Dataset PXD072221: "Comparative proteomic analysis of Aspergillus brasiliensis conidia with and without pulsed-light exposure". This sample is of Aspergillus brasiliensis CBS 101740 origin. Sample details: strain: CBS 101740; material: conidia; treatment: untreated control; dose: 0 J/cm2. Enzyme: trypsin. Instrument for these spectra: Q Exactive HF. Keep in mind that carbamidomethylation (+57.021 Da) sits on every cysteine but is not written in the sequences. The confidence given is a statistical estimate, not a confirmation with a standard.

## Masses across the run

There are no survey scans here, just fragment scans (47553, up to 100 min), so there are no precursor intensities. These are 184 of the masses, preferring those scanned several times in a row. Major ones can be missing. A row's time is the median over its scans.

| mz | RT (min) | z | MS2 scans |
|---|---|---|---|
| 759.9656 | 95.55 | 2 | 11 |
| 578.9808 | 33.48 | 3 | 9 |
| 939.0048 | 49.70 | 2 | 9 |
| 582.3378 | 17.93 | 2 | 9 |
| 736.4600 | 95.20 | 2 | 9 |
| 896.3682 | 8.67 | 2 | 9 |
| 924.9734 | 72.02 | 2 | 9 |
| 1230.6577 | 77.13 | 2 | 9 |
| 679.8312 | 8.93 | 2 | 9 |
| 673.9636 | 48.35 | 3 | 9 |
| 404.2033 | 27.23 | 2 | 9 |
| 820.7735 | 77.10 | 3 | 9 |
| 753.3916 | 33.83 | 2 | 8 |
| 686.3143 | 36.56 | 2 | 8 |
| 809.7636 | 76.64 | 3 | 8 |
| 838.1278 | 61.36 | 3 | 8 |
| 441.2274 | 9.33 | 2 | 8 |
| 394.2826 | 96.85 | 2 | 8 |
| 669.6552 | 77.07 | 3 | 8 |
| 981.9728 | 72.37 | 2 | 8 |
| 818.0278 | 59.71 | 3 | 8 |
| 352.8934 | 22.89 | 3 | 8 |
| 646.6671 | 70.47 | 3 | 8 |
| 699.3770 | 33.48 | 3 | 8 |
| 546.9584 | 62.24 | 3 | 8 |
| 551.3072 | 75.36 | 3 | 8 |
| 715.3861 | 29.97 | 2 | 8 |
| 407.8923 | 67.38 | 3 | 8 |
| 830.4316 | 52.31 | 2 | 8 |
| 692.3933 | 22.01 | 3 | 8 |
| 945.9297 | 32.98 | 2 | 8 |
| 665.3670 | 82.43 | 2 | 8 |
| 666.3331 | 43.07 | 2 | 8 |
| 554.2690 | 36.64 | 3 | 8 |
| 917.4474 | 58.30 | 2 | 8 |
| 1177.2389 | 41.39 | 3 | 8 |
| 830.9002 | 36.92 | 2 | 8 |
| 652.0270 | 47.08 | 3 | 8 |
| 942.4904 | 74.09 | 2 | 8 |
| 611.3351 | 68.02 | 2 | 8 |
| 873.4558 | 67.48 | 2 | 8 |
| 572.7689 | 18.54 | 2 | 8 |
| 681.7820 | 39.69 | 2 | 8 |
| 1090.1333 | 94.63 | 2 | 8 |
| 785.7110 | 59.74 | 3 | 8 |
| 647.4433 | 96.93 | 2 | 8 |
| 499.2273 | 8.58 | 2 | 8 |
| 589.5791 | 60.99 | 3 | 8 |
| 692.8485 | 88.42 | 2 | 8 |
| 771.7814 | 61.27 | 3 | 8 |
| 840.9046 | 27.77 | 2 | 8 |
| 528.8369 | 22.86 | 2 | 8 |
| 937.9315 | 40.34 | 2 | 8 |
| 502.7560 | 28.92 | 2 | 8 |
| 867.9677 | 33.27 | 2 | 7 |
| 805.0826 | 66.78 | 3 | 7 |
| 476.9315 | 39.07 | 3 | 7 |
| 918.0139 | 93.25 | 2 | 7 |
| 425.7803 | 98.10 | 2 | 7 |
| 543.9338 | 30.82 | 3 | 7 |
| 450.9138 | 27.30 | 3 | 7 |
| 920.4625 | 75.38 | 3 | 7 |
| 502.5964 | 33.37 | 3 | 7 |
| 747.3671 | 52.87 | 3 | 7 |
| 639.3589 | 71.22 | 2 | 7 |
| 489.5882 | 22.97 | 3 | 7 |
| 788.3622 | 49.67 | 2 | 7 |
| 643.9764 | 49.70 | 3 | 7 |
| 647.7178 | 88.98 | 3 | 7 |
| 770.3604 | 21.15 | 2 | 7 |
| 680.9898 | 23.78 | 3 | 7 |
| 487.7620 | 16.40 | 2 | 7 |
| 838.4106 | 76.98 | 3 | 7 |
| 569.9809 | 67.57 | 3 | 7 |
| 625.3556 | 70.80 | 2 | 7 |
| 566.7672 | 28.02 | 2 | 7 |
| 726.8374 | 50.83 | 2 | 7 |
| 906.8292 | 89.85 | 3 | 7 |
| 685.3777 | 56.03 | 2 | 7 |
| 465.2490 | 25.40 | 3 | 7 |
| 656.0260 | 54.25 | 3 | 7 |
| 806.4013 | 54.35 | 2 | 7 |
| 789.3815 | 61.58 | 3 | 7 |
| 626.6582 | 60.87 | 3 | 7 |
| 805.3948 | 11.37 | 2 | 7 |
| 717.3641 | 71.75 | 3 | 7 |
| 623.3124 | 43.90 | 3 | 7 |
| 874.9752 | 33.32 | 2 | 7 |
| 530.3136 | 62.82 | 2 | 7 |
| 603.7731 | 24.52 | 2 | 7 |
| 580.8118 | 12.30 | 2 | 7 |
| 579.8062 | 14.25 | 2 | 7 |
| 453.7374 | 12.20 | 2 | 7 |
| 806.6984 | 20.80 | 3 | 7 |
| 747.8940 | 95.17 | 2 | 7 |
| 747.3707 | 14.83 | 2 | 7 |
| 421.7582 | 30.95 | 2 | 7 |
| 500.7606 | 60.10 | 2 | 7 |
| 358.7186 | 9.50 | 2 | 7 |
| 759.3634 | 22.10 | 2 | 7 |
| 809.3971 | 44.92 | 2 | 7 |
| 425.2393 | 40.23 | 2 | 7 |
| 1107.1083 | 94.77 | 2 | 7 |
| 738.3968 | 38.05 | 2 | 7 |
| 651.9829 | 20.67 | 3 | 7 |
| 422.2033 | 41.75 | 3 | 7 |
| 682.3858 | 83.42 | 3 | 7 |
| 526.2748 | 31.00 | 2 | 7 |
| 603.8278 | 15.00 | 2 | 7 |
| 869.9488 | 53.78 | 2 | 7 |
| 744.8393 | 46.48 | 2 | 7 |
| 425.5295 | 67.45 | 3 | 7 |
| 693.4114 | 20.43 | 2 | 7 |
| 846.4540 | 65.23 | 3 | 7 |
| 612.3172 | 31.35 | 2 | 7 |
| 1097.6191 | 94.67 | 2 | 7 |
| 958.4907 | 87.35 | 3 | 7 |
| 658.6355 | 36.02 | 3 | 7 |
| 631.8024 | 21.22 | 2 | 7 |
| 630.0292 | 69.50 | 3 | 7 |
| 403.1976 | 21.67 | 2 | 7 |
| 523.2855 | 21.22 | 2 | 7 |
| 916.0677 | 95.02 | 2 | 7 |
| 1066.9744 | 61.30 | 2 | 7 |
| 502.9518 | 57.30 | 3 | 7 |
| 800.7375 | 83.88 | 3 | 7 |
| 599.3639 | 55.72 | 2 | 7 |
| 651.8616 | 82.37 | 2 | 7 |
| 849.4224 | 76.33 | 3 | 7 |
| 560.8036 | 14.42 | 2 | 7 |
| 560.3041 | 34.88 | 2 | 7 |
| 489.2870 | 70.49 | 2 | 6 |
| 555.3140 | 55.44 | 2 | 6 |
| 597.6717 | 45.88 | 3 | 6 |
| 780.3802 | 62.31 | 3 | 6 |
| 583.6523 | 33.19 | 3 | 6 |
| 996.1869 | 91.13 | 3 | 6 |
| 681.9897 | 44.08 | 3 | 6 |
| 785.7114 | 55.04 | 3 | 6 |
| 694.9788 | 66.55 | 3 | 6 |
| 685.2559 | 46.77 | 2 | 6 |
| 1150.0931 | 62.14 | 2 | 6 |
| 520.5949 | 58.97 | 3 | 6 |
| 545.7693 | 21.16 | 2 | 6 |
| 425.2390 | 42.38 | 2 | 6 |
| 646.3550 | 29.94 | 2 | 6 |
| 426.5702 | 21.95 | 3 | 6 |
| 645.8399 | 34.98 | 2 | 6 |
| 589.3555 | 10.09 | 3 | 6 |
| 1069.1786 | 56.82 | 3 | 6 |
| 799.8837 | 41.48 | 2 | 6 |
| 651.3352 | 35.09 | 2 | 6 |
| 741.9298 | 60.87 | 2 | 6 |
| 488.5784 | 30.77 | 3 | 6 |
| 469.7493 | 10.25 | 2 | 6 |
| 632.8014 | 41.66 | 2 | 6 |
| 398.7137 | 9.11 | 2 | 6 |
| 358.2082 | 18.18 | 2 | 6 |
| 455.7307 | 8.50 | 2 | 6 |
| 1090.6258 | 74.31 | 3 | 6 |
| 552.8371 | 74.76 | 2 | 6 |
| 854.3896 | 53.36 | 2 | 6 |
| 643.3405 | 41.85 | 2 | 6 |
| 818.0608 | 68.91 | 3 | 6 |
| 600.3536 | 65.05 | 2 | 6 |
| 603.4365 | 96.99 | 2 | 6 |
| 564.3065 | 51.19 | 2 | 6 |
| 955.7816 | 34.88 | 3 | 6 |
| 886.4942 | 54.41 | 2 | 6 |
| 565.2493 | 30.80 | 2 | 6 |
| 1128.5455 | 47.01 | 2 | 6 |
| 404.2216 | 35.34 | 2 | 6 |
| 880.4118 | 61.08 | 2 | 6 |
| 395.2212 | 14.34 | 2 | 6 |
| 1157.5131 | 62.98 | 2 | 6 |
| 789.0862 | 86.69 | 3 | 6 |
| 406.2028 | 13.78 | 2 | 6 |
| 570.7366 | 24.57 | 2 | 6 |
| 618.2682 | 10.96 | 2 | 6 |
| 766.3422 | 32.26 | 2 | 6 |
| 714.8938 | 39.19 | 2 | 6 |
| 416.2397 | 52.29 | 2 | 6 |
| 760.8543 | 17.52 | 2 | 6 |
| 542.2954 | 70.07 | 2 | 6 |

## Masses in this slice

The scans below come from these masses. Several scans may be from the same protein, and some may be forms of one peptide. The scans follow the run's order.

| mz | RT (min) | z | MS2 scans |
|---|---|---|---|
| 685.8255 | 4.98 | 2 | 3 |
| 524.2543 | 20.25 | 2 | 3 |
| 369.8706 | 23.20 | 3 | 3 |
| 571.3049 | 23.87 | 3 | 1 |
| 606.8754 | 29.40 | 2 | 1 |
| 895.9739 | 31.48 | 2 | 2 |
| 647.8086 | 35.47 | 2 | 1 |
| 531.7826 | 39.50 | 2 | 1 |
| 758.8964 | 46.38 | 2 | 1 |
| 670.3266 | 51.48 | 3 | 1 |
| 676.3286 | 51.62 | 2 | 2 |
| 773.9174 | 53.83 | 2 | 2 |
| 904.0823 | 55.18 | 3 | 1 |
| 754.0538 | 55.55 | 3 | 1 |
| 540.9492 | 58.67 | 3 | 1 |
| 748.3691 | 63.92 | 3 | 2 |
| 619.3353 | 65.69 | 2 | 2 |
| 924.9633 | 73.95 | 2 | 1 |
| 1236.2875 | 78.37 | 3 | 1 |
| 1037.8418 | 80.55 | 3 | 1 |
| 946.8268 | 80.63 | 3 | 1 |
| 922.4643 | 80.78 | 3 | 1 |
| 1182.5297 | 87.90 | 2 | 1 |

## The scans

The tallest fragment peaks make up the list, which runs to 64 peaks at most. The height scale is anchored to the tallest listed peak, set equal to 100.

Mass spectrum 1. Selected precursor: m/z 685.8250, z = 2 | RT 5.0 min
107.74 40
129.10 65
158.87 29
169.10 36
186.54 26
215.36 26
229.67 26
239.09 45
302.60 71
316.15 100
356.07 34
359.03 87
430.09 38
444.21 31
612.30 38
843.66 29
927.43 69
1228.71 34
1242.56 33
Fragment ions: y3 (316.15), y9 (927.43), y12 (1242.56), b4 (444.21), b6 (612.30)
Suggested sequence: KDEAPAEGEKPAE 90%
Source protein: 14-3-3 domain-containing protein (ASPBRDRAFT_123840, A0A1L9UM95)

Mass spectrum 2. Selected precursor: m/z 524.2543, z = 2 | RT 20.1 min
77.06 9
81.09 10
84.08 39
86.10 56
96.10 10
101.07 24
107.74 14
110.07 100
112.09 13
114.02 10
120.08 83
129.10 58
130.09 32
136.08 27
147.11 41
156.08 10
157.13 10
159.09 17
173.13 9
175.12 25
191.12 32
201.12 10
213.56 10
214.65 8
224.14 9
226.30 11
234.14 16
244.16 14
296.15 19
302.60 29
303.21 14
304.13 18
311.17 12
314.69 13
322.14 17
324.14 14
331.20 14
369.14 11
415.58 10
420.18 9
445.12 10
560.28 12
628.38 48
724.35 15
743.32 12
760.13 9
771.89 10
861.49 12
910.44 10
Fragment ions: y1 (147.11), y2 (234.14), y8 (910.44), b2 (324.14), b6 (743.32), y1-H2O (129.10), y1-NH3 (130.09), a2 (296.15), int NFSA (420.18), immonium K-NH3 (84.08), immonium H (110.07), immonium F (120.08), immonium W (159.09)
Suggested sequence: HWNFSAASK 99%
Source protein: Peptidase M20 dimerisation domain-containing protein (ASPBRDRAFT_37634, A0A1L9V3I0)

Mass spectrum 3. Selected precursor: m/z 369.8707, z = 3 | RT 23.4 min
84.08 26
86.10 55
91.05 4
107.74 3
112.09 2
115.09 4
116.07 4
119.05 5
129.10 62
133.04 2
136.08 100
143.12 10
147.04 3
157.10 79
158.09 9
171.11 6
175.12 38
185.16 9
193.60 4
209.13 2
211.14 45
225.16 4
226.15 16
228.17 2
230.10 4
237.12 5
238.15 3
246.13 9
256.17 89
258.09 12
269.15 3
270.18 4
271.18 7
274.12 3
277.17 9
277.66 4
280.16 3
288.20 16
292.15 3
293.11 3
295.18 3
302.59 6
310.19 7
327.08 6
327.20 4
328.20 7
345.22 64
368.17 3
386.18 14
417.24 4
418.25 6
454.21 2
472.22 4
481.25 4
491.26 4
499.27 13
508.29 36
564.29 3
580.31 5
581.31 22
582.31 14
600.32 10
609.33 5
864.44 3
Fragment ions: y1 (175.12), y2 (288.20), y3 (345.22), y4 (508.29), y5 (609.33), b2 (226.15), b3 (386.18), b3++ (193.60), b4 (499.27), b5 (600.32), y1-NH3 (158.09), y2-NH3 (271.18), y3-NH3 (328.20), y4-NH3 (491.26), y7-H2O (864.44), b2-NH3 (209.13), b3-H2O (368.17), b5-H2O (582.31), b5-NH3++ (292.15), int GL-CO (143.12), int GL (171.11), int PC-CO (230.10), int CL-CO (246.13), int PC (258.09), int CL (274.12), int PCLT (472.22), immonium K-NH3 (84.08), immonium L/I (86.10), immonium R-NH3 (112.09), immonium C(cam) (133.04), immonium Y (136.08)
Suggested sequence: KPCLTYGLR 99%
Source protein: Peptidase M20 dimerisation domain-containing protein (ASPBRDRAFT_37634, A0A1L9V3I0)

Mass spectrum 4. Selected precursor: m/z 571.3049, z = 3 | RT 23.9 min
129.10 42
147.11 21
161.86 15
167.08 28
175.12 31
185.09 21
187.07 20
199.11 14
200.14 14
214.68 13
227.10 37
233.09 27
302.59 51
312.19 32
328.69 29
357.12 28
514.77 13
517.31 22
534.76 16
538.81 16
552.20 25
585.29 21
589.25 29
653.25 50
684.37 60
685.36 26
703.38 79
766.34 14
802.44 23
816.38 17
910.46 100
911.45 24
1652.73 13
Fragment ions: y1 (147.11), y5 (517.31), y8 (802.44), y10++ (514.77), b2 (187.07), b5 (585.29), b6 (684.37), b8 (910.46), y1-H2O (129.10), y7-H2O (685.36)
Suggested sequence: DALREVPEVGEAGNKK 90%
Source protein: Phosphotransferase (ASPBRDRAFT_129535, A0A1L9UE40)

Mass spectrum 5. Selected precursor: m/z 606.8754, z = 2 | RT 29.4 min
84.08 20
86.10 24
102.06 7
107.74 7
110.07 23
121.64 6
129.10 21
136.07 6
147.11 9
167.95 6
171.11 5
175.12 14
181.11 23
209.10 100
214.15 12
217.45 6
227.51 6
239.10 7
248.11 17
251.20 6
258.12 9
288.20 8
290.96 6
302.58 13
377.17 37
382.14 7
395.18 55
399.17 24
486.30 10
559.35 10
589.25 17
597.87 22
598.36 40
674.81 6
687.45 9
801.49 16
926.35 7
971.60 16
Fragment ions: y1 (175.12), y2 (288.20), y5 (559.35), y6 (687.45), y7 (801.49), y9 (971.60), y9++ (486.30), a2 (214.15), precursor-H2O++ (597.87), precursor-NH3++ (598.36), immonium K-NH3 (84.08), immonium L/I (86.10)
Suggested sequence: QLGINKGTLIR 99%
Source protein: Phosphotransferase (ASPBRDRAFT_129535, A0A1L9UE40)

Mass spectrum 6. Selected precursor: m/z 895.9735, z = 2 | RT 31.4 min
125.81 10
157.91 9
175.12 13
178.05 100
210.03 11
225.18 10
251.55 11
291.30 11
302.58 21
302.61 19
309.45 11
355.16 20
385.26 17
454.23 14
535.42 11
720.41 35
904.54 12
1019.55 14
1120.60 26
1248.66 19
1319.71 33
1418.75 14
Fragment ions: y1 (175.12), y3 (385.26), y6 (720.41), y8 (904.54), y9 (1019.55), y10 (1120.60), y11 (1248.66), y12 (1319.71), y13 (1418.75), b4-H2O (355.16), b5-H2O (454.23)
Suggested sequence: AATEVAQTDLAPTHPIR 99%
Source protein: 14-3-3 domain-containing protein (ASPBRDRAFT_123840, A0A1L9UM95)

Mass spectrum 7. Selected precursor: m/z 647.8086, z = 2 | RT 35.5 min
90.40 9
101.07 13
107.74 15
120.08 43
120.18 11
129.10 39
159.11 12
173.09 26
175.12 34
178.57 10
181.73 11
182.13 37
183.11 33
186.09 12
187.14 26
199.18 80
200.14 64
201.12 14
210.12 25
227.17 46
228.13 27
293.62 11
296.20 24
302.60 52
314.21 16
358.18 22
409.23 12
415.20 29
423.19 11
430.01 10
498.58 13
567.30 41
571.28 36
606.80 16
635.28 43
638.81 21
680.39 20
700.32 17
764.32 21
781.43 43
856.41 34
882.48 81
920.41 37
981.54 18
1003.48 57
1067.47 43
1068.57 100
Fragment ions: y1 (175.12), y5 (635.28), y6 (764.32), y8 (920.41), y9 (1067.47), b2 (228.13), y5-CH4SO (571.28), y6-CH4SO (700.32), y7-H2O++ (423.19), y8-CH4SO (856.41), y9-CH4SO (1003.48), b2-H2O (210.12), b3-NH3 (358.18), b4-NH3 (415.20), a1 (101.07), a2 (200.14), precursor-H2O++ (638.81), immonium F (120.08)
Suggested sequence: QVFGVEPDM[Oxidation]TR 99%
Source protein: Peptidase M20 dimerisation domain-containing protein (ASPBRDRAFT_37634, A0A1L9V3I0)

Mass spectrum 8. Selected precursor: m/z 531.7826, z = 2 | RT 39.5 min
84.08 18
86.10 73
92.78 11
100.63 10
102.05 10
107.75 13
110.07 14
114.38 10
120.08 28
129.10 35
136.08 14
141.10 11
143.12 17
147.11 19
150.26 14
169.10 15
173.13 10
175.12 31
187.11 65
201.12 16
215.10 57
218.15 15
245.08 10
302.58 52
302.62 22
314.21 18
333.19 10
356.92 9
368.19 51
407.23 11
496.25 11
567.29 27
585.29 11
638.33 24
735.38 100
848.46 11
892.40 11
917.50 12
Fragment ions: y1 (175.12), y3 (333.19), y4 (496.25), y5 (567.29), y6 (638.33), y7 (735.38), y7++ (368.19), y8 (848.46), b2 (215.10), b4-H2O (407.23), a2 (187.11), int PA-CO (141.10), int PA (169.10), immonium L/I (86.10), immonium Y (136.08)
Suggested sequence: DVLPAAYSAR 99%
Source protein: Peptidase S9 prolyl oligopeptidase catalytic domain-containing protein (ASPBRDRAFT_44153, A0A1L9UI18)

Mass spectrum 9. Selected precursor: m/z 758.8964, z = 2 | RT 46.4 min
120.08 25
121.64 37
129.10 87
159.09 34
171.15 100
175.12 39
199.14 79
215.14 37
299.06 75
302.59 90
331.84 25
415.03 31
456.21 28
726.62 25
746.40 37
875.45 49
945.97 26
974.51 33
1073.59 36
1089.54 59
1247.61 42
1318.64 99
Fragment ions: y1 (175.12), y6 (746.40), y7 (875.45), y8 (974.51), y9 (1089.54), y11 (1247.61), y12 (1318.64), b2 (199.14), a2 (171.15), int LT (215.14)
Suggested sequence: VVASADVELTVEER 99%
Source protein: 14-3-3 domain-containing protein (ASPBRDRAFT_123840, A0A1L9UM95)

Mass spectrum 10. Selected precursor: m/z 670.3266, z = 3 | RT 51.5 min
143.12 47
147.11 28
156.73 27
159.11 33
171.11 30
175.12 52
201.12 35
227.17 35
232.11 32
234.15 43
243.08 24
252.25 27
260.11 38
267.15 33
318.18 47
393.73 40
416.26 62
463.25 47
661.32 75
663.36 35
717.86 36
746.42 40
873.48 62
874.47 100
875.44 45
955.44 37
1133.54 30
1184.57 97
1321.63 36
Fragment ions: y1 (147.11), y2 (234.15), y4 (463.25), y6 (663.36), y11 (1184.57), y12 (1321.63), y12++ (661.32), y13++ (717.86), y16++ (875.44), y17++ (955.44), b2 (260.11), a2 (232.11), int SI (201.12)
Suggested sequence: VCSIDLHGDTTFSLTQSK 99%
Source protein: Phosphotransferase (ASPBRDRAFT_129535, A0A1L9UE40)

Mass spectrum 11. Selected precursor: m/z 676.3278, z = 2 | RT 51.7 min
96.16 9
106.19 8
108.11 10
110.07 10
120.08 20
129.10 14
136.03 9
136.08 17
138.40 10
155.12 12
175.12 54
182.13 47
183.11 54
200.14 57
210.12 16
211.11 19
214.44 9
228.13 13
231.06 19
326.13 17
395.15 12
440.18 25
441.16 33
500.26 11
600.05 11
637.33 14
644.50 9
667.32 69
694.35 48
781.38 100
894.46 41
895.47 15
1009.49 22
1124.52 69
Fragment ions: y1 (175.12), y5 (637.33), y6 (694.35), y7 (781.38), y8 (894.46), y9 (1009.49), y10 (1124.52), b2 (228.13), b2-H2O (210.12), b2-NH3 (211.11), b3-NH3 (326.13), b4-H2O (440.18), b4-NH3 (441.16), a2 (200.14), precursor-H2O++ (667.32), int DD (231.06), immonium F (120.08)
Suggested sequence: QVDDLSGSFIDR 99%
Source protein: Peptidase M20 dimerisation domain-containing protein (ASPBRDRAFT_37634, A0A1L9V3I0)

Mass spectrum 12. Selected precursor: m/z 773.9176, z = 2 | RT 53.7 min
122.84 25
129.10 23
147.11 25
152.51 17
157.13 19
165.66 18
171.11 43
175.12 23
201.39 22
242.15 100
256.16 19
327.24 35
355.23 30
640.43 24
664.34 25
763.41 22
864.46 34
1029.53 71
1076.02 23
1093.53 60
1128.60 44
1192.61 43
Fragment ions: y1 (175.12), y6 (664.34), y7 (763.41), y8 (864.46), y10 (1093.53), y11 (1192.61), b2 (171.11), b3 (242.15), b4 (355.23), y10-CH4SO (1029.53), y11-CH4SO (1128.60), a4 (327.24), int AAL (256.16)
Suggested sequence: VAALVNDTVGTLM[Oxidation]AR 99%
Source protein: Phosphotransferase (ASPBRDRAFT_129535, A0A1L9UE40)

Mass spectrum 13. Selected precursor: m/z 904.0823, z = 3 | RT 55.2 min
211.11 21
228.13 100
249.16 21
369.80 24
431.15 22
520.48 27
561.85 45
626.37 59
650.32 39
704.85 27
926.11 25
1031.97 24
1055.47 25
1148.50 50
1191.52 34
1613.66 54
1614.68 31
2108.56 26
Fragment ions: y6 (650.32), y15 (1613.66), y22++ (1191.52), b2 (228.13), b2-NH3 (211.11)
Suggested sequence: LNVSPVSNHFPDYNGSNTDFDAAAR isolated at M+2 25%; or LNVSPVSNHFPDYN[Deamidated]GSNTDFDAAAR isolated at M+1 20%; or LNVSPVSN[Deamidated]HFPDYNGSNTDFDAAAR isolated at M+1 10%
Source protein: Guanine nucleotide-binding protein alpha-2 subunit (ASPBRDRAFT_116393, A0A1L9UWB5), if the peptide is right

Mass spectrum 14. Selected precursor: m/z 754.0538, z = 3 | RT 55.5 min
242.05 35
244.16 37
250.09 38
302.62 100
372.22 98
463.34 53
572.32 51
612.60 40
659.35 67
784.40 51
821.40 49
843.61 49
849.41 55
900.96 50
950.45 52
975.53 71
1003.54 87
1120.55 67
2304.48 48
Fragment ions: y4 (372.22), y9 (821.40), y10 (950.45), y12 (1120.55), b8 (1003.54), b14++ (784.40), a8 (975.53)
Suggested sequence: WRYPSLSLHGIEGAYSAPGAK 90%
Source protein: Peptidase M20 dimerisation domain-containing protein (ASPBRDRAFT_37634, A0A1L9V3I0)

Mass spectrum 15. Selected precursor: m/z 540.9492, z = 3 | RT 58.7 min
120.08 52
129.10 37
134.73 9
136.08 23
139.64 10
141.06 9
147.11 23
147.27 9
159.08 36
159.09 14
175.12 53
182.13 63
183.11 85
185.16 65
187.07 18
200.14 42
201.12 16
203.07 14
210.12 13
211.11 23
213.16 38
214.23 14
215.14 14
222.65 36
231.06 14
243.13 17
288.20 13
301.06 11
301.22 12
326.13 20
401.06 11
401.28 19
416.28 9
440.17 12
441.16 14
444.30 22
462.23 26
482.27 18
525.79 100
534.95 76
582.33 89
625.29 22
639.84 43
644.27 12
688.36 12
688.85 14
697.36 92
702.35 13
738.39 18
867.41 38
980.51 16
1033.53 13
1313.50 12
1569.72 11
Fragment ions: y1 (175.12), y2 (288.20), y3 (444.30), y3++ (222.65), y8++ (482.27), y9++ (525.79), y10++ (582.33), y11++ (639.84), y12++ (697.36), y9-NH3 (1033.53), y12-H2O++ (688.36), y12-NH3++ (688.85), y13-NH3++ (738.39), b2-H2O (210.12), b2-NH3 (211.11), b3-NH3 (326.13), b4-H2O (440.17), b4-NH3 (441.16), a2 (200.14), precursor-H2O+++ (534.95), int LS-H2O (183.11), int LS (201.12), int DD-CO (203.07), int DD (231.06), immonium F (120.08)
Suggested sequence: QVDDLSGSFIDRLR 99%
Source protein: Peptidase M20 dimerisation domain-containing protein (ASPBRDRAFT_37634, A0A1L9V3I0)

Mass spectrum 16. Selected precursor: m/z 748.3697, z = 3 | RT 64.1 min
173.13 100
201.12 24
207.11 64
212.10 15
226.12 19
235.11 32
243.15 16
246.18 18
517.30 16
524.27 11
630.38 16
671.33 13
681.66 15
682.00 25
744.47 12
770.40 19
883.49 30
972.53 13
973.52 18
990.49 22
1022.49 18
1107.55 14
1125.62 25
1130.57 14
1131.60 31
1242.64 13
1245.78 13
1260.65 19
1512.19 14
Fragment ions: y2 (246.18), y4 (524.27), y5 (671.33), y6 (770.40), y7 (883.49), y9 (1125.62), y17+++ (681.66), b2 (201.12), a2 (173.13)
Suggested sequence: TVPNM[Oxidation]ESEDVNKLVFDYVK 90%
Source protein: Peptidase M20 dimerisation domain-containing protein (ASPBRDRAFT_37634, A0A1L9V3I0)

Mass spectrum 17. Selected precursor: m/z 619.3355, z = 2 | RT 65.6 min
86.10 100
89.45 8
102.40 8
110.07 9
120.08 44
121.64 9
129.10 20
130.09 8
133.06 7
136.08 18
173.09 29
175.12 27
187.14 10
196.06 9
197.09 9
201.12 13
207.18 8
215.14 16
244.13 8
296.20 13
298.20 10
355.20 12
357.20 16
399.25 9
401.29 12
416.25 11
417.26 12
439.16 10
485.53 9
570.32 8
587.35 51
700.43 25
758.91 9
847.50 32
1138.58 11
Fragment ions: y1 (175.12), y3 (401.29), y5 (587.35), y6 (700.43), y7 (847.50), y10 (1138.58), b3 (244.13), y5-NH3 (570.32), immonium L/I (86.10), immonium F (120.08)
Suggested sequence: VSGM[Oxidation]FLGEILR 99%
Source protein: Phosphotransferase (ASPBRDRAFT_129535, A0A1L9UE40)

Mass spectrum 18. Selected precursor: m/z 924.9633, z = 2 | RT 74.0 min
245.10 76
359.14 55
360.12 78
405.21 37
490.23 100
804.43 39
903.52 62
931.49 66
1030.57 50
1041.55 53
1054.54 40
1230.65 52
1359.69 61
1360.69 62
Fragment ions: y4 (490.23), b9 (1030.57), b11 (1230.65), b12 (1359.69), int PM[Oxidation]N (359.14), int LGAY (405.21), b12 isotope (1360.69)
Suggested sequence: LLGAYLHYVAEEPM[Oxidation]NI 90%
Source protein: Peptidase M20 dimerisation domain-containing protein (ASPBRDRAFT_37634, A0A1L9V3I0)

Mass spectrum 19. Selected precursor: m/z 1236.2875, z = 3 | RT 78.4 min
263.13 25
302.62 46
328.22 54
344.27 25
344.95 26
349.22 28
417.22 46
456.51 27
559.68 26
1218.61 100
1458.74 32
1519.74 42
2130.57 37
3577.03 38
Fragment ions: y4 (417.22), y11 (1218.61), y14 (1519.74), b3 (328.22)
Suggested sequence: TILVYGHYDVQPALKEDGWATEPFELTVDGQGR isolated at M+2 55%
Source protein: Peptidase M20 dimerisation domain-containing protein (ASPBRDRAFT_37634, A0A1L9V3I0), if the peptide is right

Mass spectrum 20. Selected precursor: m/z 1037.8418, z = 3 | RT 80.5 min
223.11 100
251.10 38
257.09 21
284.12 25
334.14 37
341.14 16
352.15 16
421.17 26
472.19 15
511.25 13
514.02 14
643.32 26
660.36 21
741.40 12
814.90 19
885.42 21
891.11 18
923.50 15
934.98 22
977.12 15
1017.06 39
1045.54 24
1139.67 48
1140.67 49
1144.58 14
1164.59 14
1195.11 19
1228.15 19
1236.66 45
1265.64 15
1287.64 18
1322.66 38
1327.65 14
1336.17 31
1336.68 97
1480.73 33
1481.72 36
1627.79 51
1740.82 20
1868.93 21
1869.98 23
Fragment ions: y5 (660.36), y10 (1164.59), y11 (1265.64), y12 (1322.66), y14 (1480.73), y15 (1627.79), y18 (1868.93), y18++ (934.98), y25++ (1287.64), y26++ (1336.17), b2 (251.10), b3 (352.15), y26-NH3++ (1327.65), b3-H2O (334.14), b4-H2O (421.17), a2 (223.11), int PGE (284.12), y26++ isotope (1336.68), y14 isotope (1481.72)
Suggested sequence: SYTSPGETGTFLGAIFGTGTNGAYVEKLDR isolated at M+2 90%
Source protein: Phosphotransferase (ASPBRDRAFT_129535, A0A1L9UE40)

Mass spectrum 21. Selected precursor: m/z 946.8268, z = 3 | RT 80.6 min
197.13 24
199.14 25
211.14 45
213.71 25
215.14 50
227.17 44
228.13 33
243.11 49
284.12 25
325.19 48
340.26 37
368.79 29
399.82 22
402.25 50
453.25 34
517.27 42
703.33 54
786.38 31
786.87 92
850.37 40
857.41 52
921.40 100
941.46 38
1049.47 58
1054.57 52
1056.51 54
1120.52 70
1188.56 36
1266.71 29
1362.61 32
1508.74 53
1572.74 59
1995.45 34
Fragment ions: y3 (402.25), y4 (517.27), y6 (703.33), y7 (850.37), y8 (921.40), y9 (1049.47), y10 (1120.52), y12 (1362.61), y14 (1572.74), y14++ (786.87), b2 (227.17), b3 (340.26), b10 (1054.57), b12 (1266.71), y7-CH4SO (786.38), y8-CH4SO (857.41), y14-CH4SO (1508.74), int VP (197.13), int PL (211.14), int LN (228.13), int NQ (243.11), int PLN (325.19)
Suggested sequence: LLLLQGTADEIVPLNQAQAM[Oxidation]ADDVQR 90%
Source protein: Peptidase S9 prolyl oligopeptidase catalytic domain-containing protein (ASPBRDRAFT_44153, A0A1L9UI18)

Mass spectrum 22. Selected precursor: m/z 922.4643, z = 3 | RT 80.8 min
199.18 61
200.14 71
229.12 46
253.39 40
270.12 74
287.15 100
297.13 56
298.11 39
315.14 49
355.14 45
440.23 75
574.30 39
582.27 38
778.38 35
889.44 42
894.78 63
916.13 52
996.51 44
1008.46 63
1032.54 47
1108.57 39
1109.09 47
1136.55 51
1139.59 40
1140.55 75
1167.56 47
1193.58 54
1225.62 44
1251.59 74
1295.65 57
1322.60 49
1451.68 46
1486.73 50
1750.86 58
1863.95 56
Fragment ions: y6 (778.38), y8 (1008.46), y9 (1136.55), y10 (1251.59), y11 (1322.60), y12 (1451.68), y15 (1750.86), y16 (1863.95), y18++ (1032.54), y20++ (1140.55), y22++ (1225.62), b2 (315.14), y20-CH4SO++ (1108.57), b2-H2O (297.13), b2-NH3 (298.11), b3-NH3 (355.14), b5-H2O (582.27), b9-H2O (996.51), a2 (287.15), precursor-H2O+++ (916.13), int ID (229.12)
Suggested sequence: QWGIDTSLLSLVEADKTENM[Oxidation]EQIK isolated at M+1 90%
Source protein: Phosphotransferase (ASPBRDRAFT_129535, A0A1L9UE40)

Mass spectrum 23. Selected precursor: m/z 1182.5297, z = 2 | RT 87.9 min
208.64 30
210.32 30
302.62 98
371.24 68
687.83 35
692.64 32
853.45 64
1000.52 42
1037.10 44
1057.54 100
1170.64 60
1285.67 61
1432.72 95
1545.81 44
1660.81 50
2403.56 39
Fragment ions: y3 (371.24), y7 (853.45), y8 (1000.52), y9 (1057.54), y10 (1170.64), y12 (1432.72), y13 (1545.81)
Suggested sequence: NGNCEEDLFDLGFTFSFPVR 90%
Source protein: Phosphotransferase (ASPBRDRAFT_129535, A0A1L9UE40)

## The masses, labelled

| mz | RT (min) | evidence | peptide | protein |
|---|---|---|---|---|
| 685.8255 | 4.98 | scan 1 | KDEAPAEGEKPAE | 14-3-3 domain-containing protein (A0A1L9UM95) |
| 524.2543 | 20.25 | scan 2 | HWNFSAASK | Peptidase M20 dimerisation domain-containing protein (A0A1L9V3I0) |
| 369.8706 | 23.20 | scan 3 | KPCLTYGLR | Peptidase M20 dimerisation domain-containing protein (A0A1L9V3I0) |
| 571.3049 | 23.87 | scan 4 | DALREVPEVGEAGNKK | Phosphotransferase (A0A1L9UE40) |
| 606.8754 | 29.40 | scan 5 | QLGINKGTLIR | Phosphotransferase (A0A1L9UE40) |
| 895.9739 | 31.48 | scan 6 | AATEVAQTDLAPTHPIR | 14-3-3 domain-containing protein (A0A1L9UM95) |
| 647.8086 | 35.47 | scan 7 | QVFGVEPDM[Oxidation]TR | Peptidase M20 dimerisation domain-containing protein (A0A1L9V3I0) |
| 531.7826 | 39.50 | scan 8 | DVLPAAYSAR | Peptidase S9 prolyl oligopeptidase catalytic domain-containing protein (A0A1L9UI18) |
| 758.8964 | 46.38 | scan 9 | VVASADVELTVEER | 14-3-3 domain-containing protein (A0A1L9UM95) |
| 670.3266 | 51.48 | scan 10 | VCSIDLHGDTTFSLTQSK | Phosphotransferase (A0A1L9UE40) |
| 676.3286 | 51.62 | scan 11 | QVDDLSGSFIDR | Peptidase M20 dimerisation domain-containing protein (A0A1L9V3I0) |
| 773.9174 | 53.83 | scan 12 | VAALVNDTVGTLM[Oxidation]AR | Phosphotransferase (A0A1L9UE40) |
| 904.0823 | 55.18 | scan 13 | LNVSPVSNHFPDYNGSNTDFDAAAR isolated at M+2 (only a guess) | Guanine nucleotide-binding protein alpha-2 subunit (A0A1L9UWB5), if the peptide is right |
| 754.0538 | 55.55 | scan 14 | WRYPSLSLHGIEGAYSAPGAK | Peptidase M20 dimerisation domain-containing protein (A0A1L9V3I0) |
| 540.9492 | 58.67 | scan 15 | QVDDLSGSFIDRLR | Peptidase M20 dimerisation domain-containing protein (A0A1L9V3I0) |
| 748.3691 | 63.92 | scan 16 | TVPNM[Oxidation]ESEDVNKLVFDYVK | Peptidase M20 dimerisation domain-containing protein (A0A1L9V3I0) |
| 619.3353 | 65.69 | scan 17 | VSGM[Oxidation]FLGEILR | Phosphotransferase (A0A1L9UE40) |
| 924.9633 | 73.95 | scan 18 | LLGAYLHYVAEEPM[Oxidation]NI | Peptidase M20 dimerisation domain-containing protein (A0A1L9V3I0) |
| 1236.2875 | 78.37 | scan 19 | TILVYGHYDVQPALKEDGWATEPFELTVDGQGR isolated at M+2 (uncertain) | Peptidase M20 dimerisation domain-containing protein (A0A1L9V3I0), if the peptide is right |
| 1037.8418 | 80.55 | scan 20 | SYTSPGETGTFLGAIFGTGTNGAYVEKLDR isolated at M+2 | Phosphotransferase (A0A1L9UE40) |
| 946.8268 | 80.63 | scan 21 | LLLLQGTADEIVPLNQAQAM[Oxidation]ADDVQR | Peptidase S9 prolyl oligopeptidase catalytic domain-containing protein (A0A1L9UI18) |
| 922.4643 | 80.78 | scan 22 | QWGIDTSLLSLVEADKTENM[Oxidation]EQIK isolated at M+1 | Phosphotransferase (A0A1L9UE40) |
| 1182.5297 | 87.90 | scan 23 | NGNCEEDLFDLGFTFSFPVR | Phosphotransferase (A0A1L9UE40) |

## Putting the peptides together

- Scans 1, 6 and 9: 3 peptides of 14-3-3 domain-containing protein (ASPBRDRAFT_123840, A0A1L9UM95). These scans cover residues 28-41, 153-169 and 248-260 of its 260 residues.
- Scans 2, 3, 7, 11, 14, 15, 16 and 18: 8 peptides of Peptidase M20 dimerisation domain-containing protein (ASPBRDRAFT_37634, A0A1L9V3I0). These scans cover residues 11-24, 203-211, 309-329, 344-362, 391-399, 403-413 and 462-477 of its 477 residues. Scan 19 may belong here too.
- Scans 4, 5, 10, 12, 17, 20, 22 and 23: 8 peptides of Phosphotransferase (ASPBRDRAFT_129535, A0A1L9UE40). These scans cover residues 76-93, 140-170, 202-246, 306-316, 350-373 and 449-464 of its 495 residues.
- Scans 8 and 21: 2 peptides of Peptidase S9 prolyl oligopeptidase catalytic domain-containing protein (ASPBRDRAFT_44153, A0A1L9UI18). These scans cover residues 67-76 and 593-618 of its 662 residues.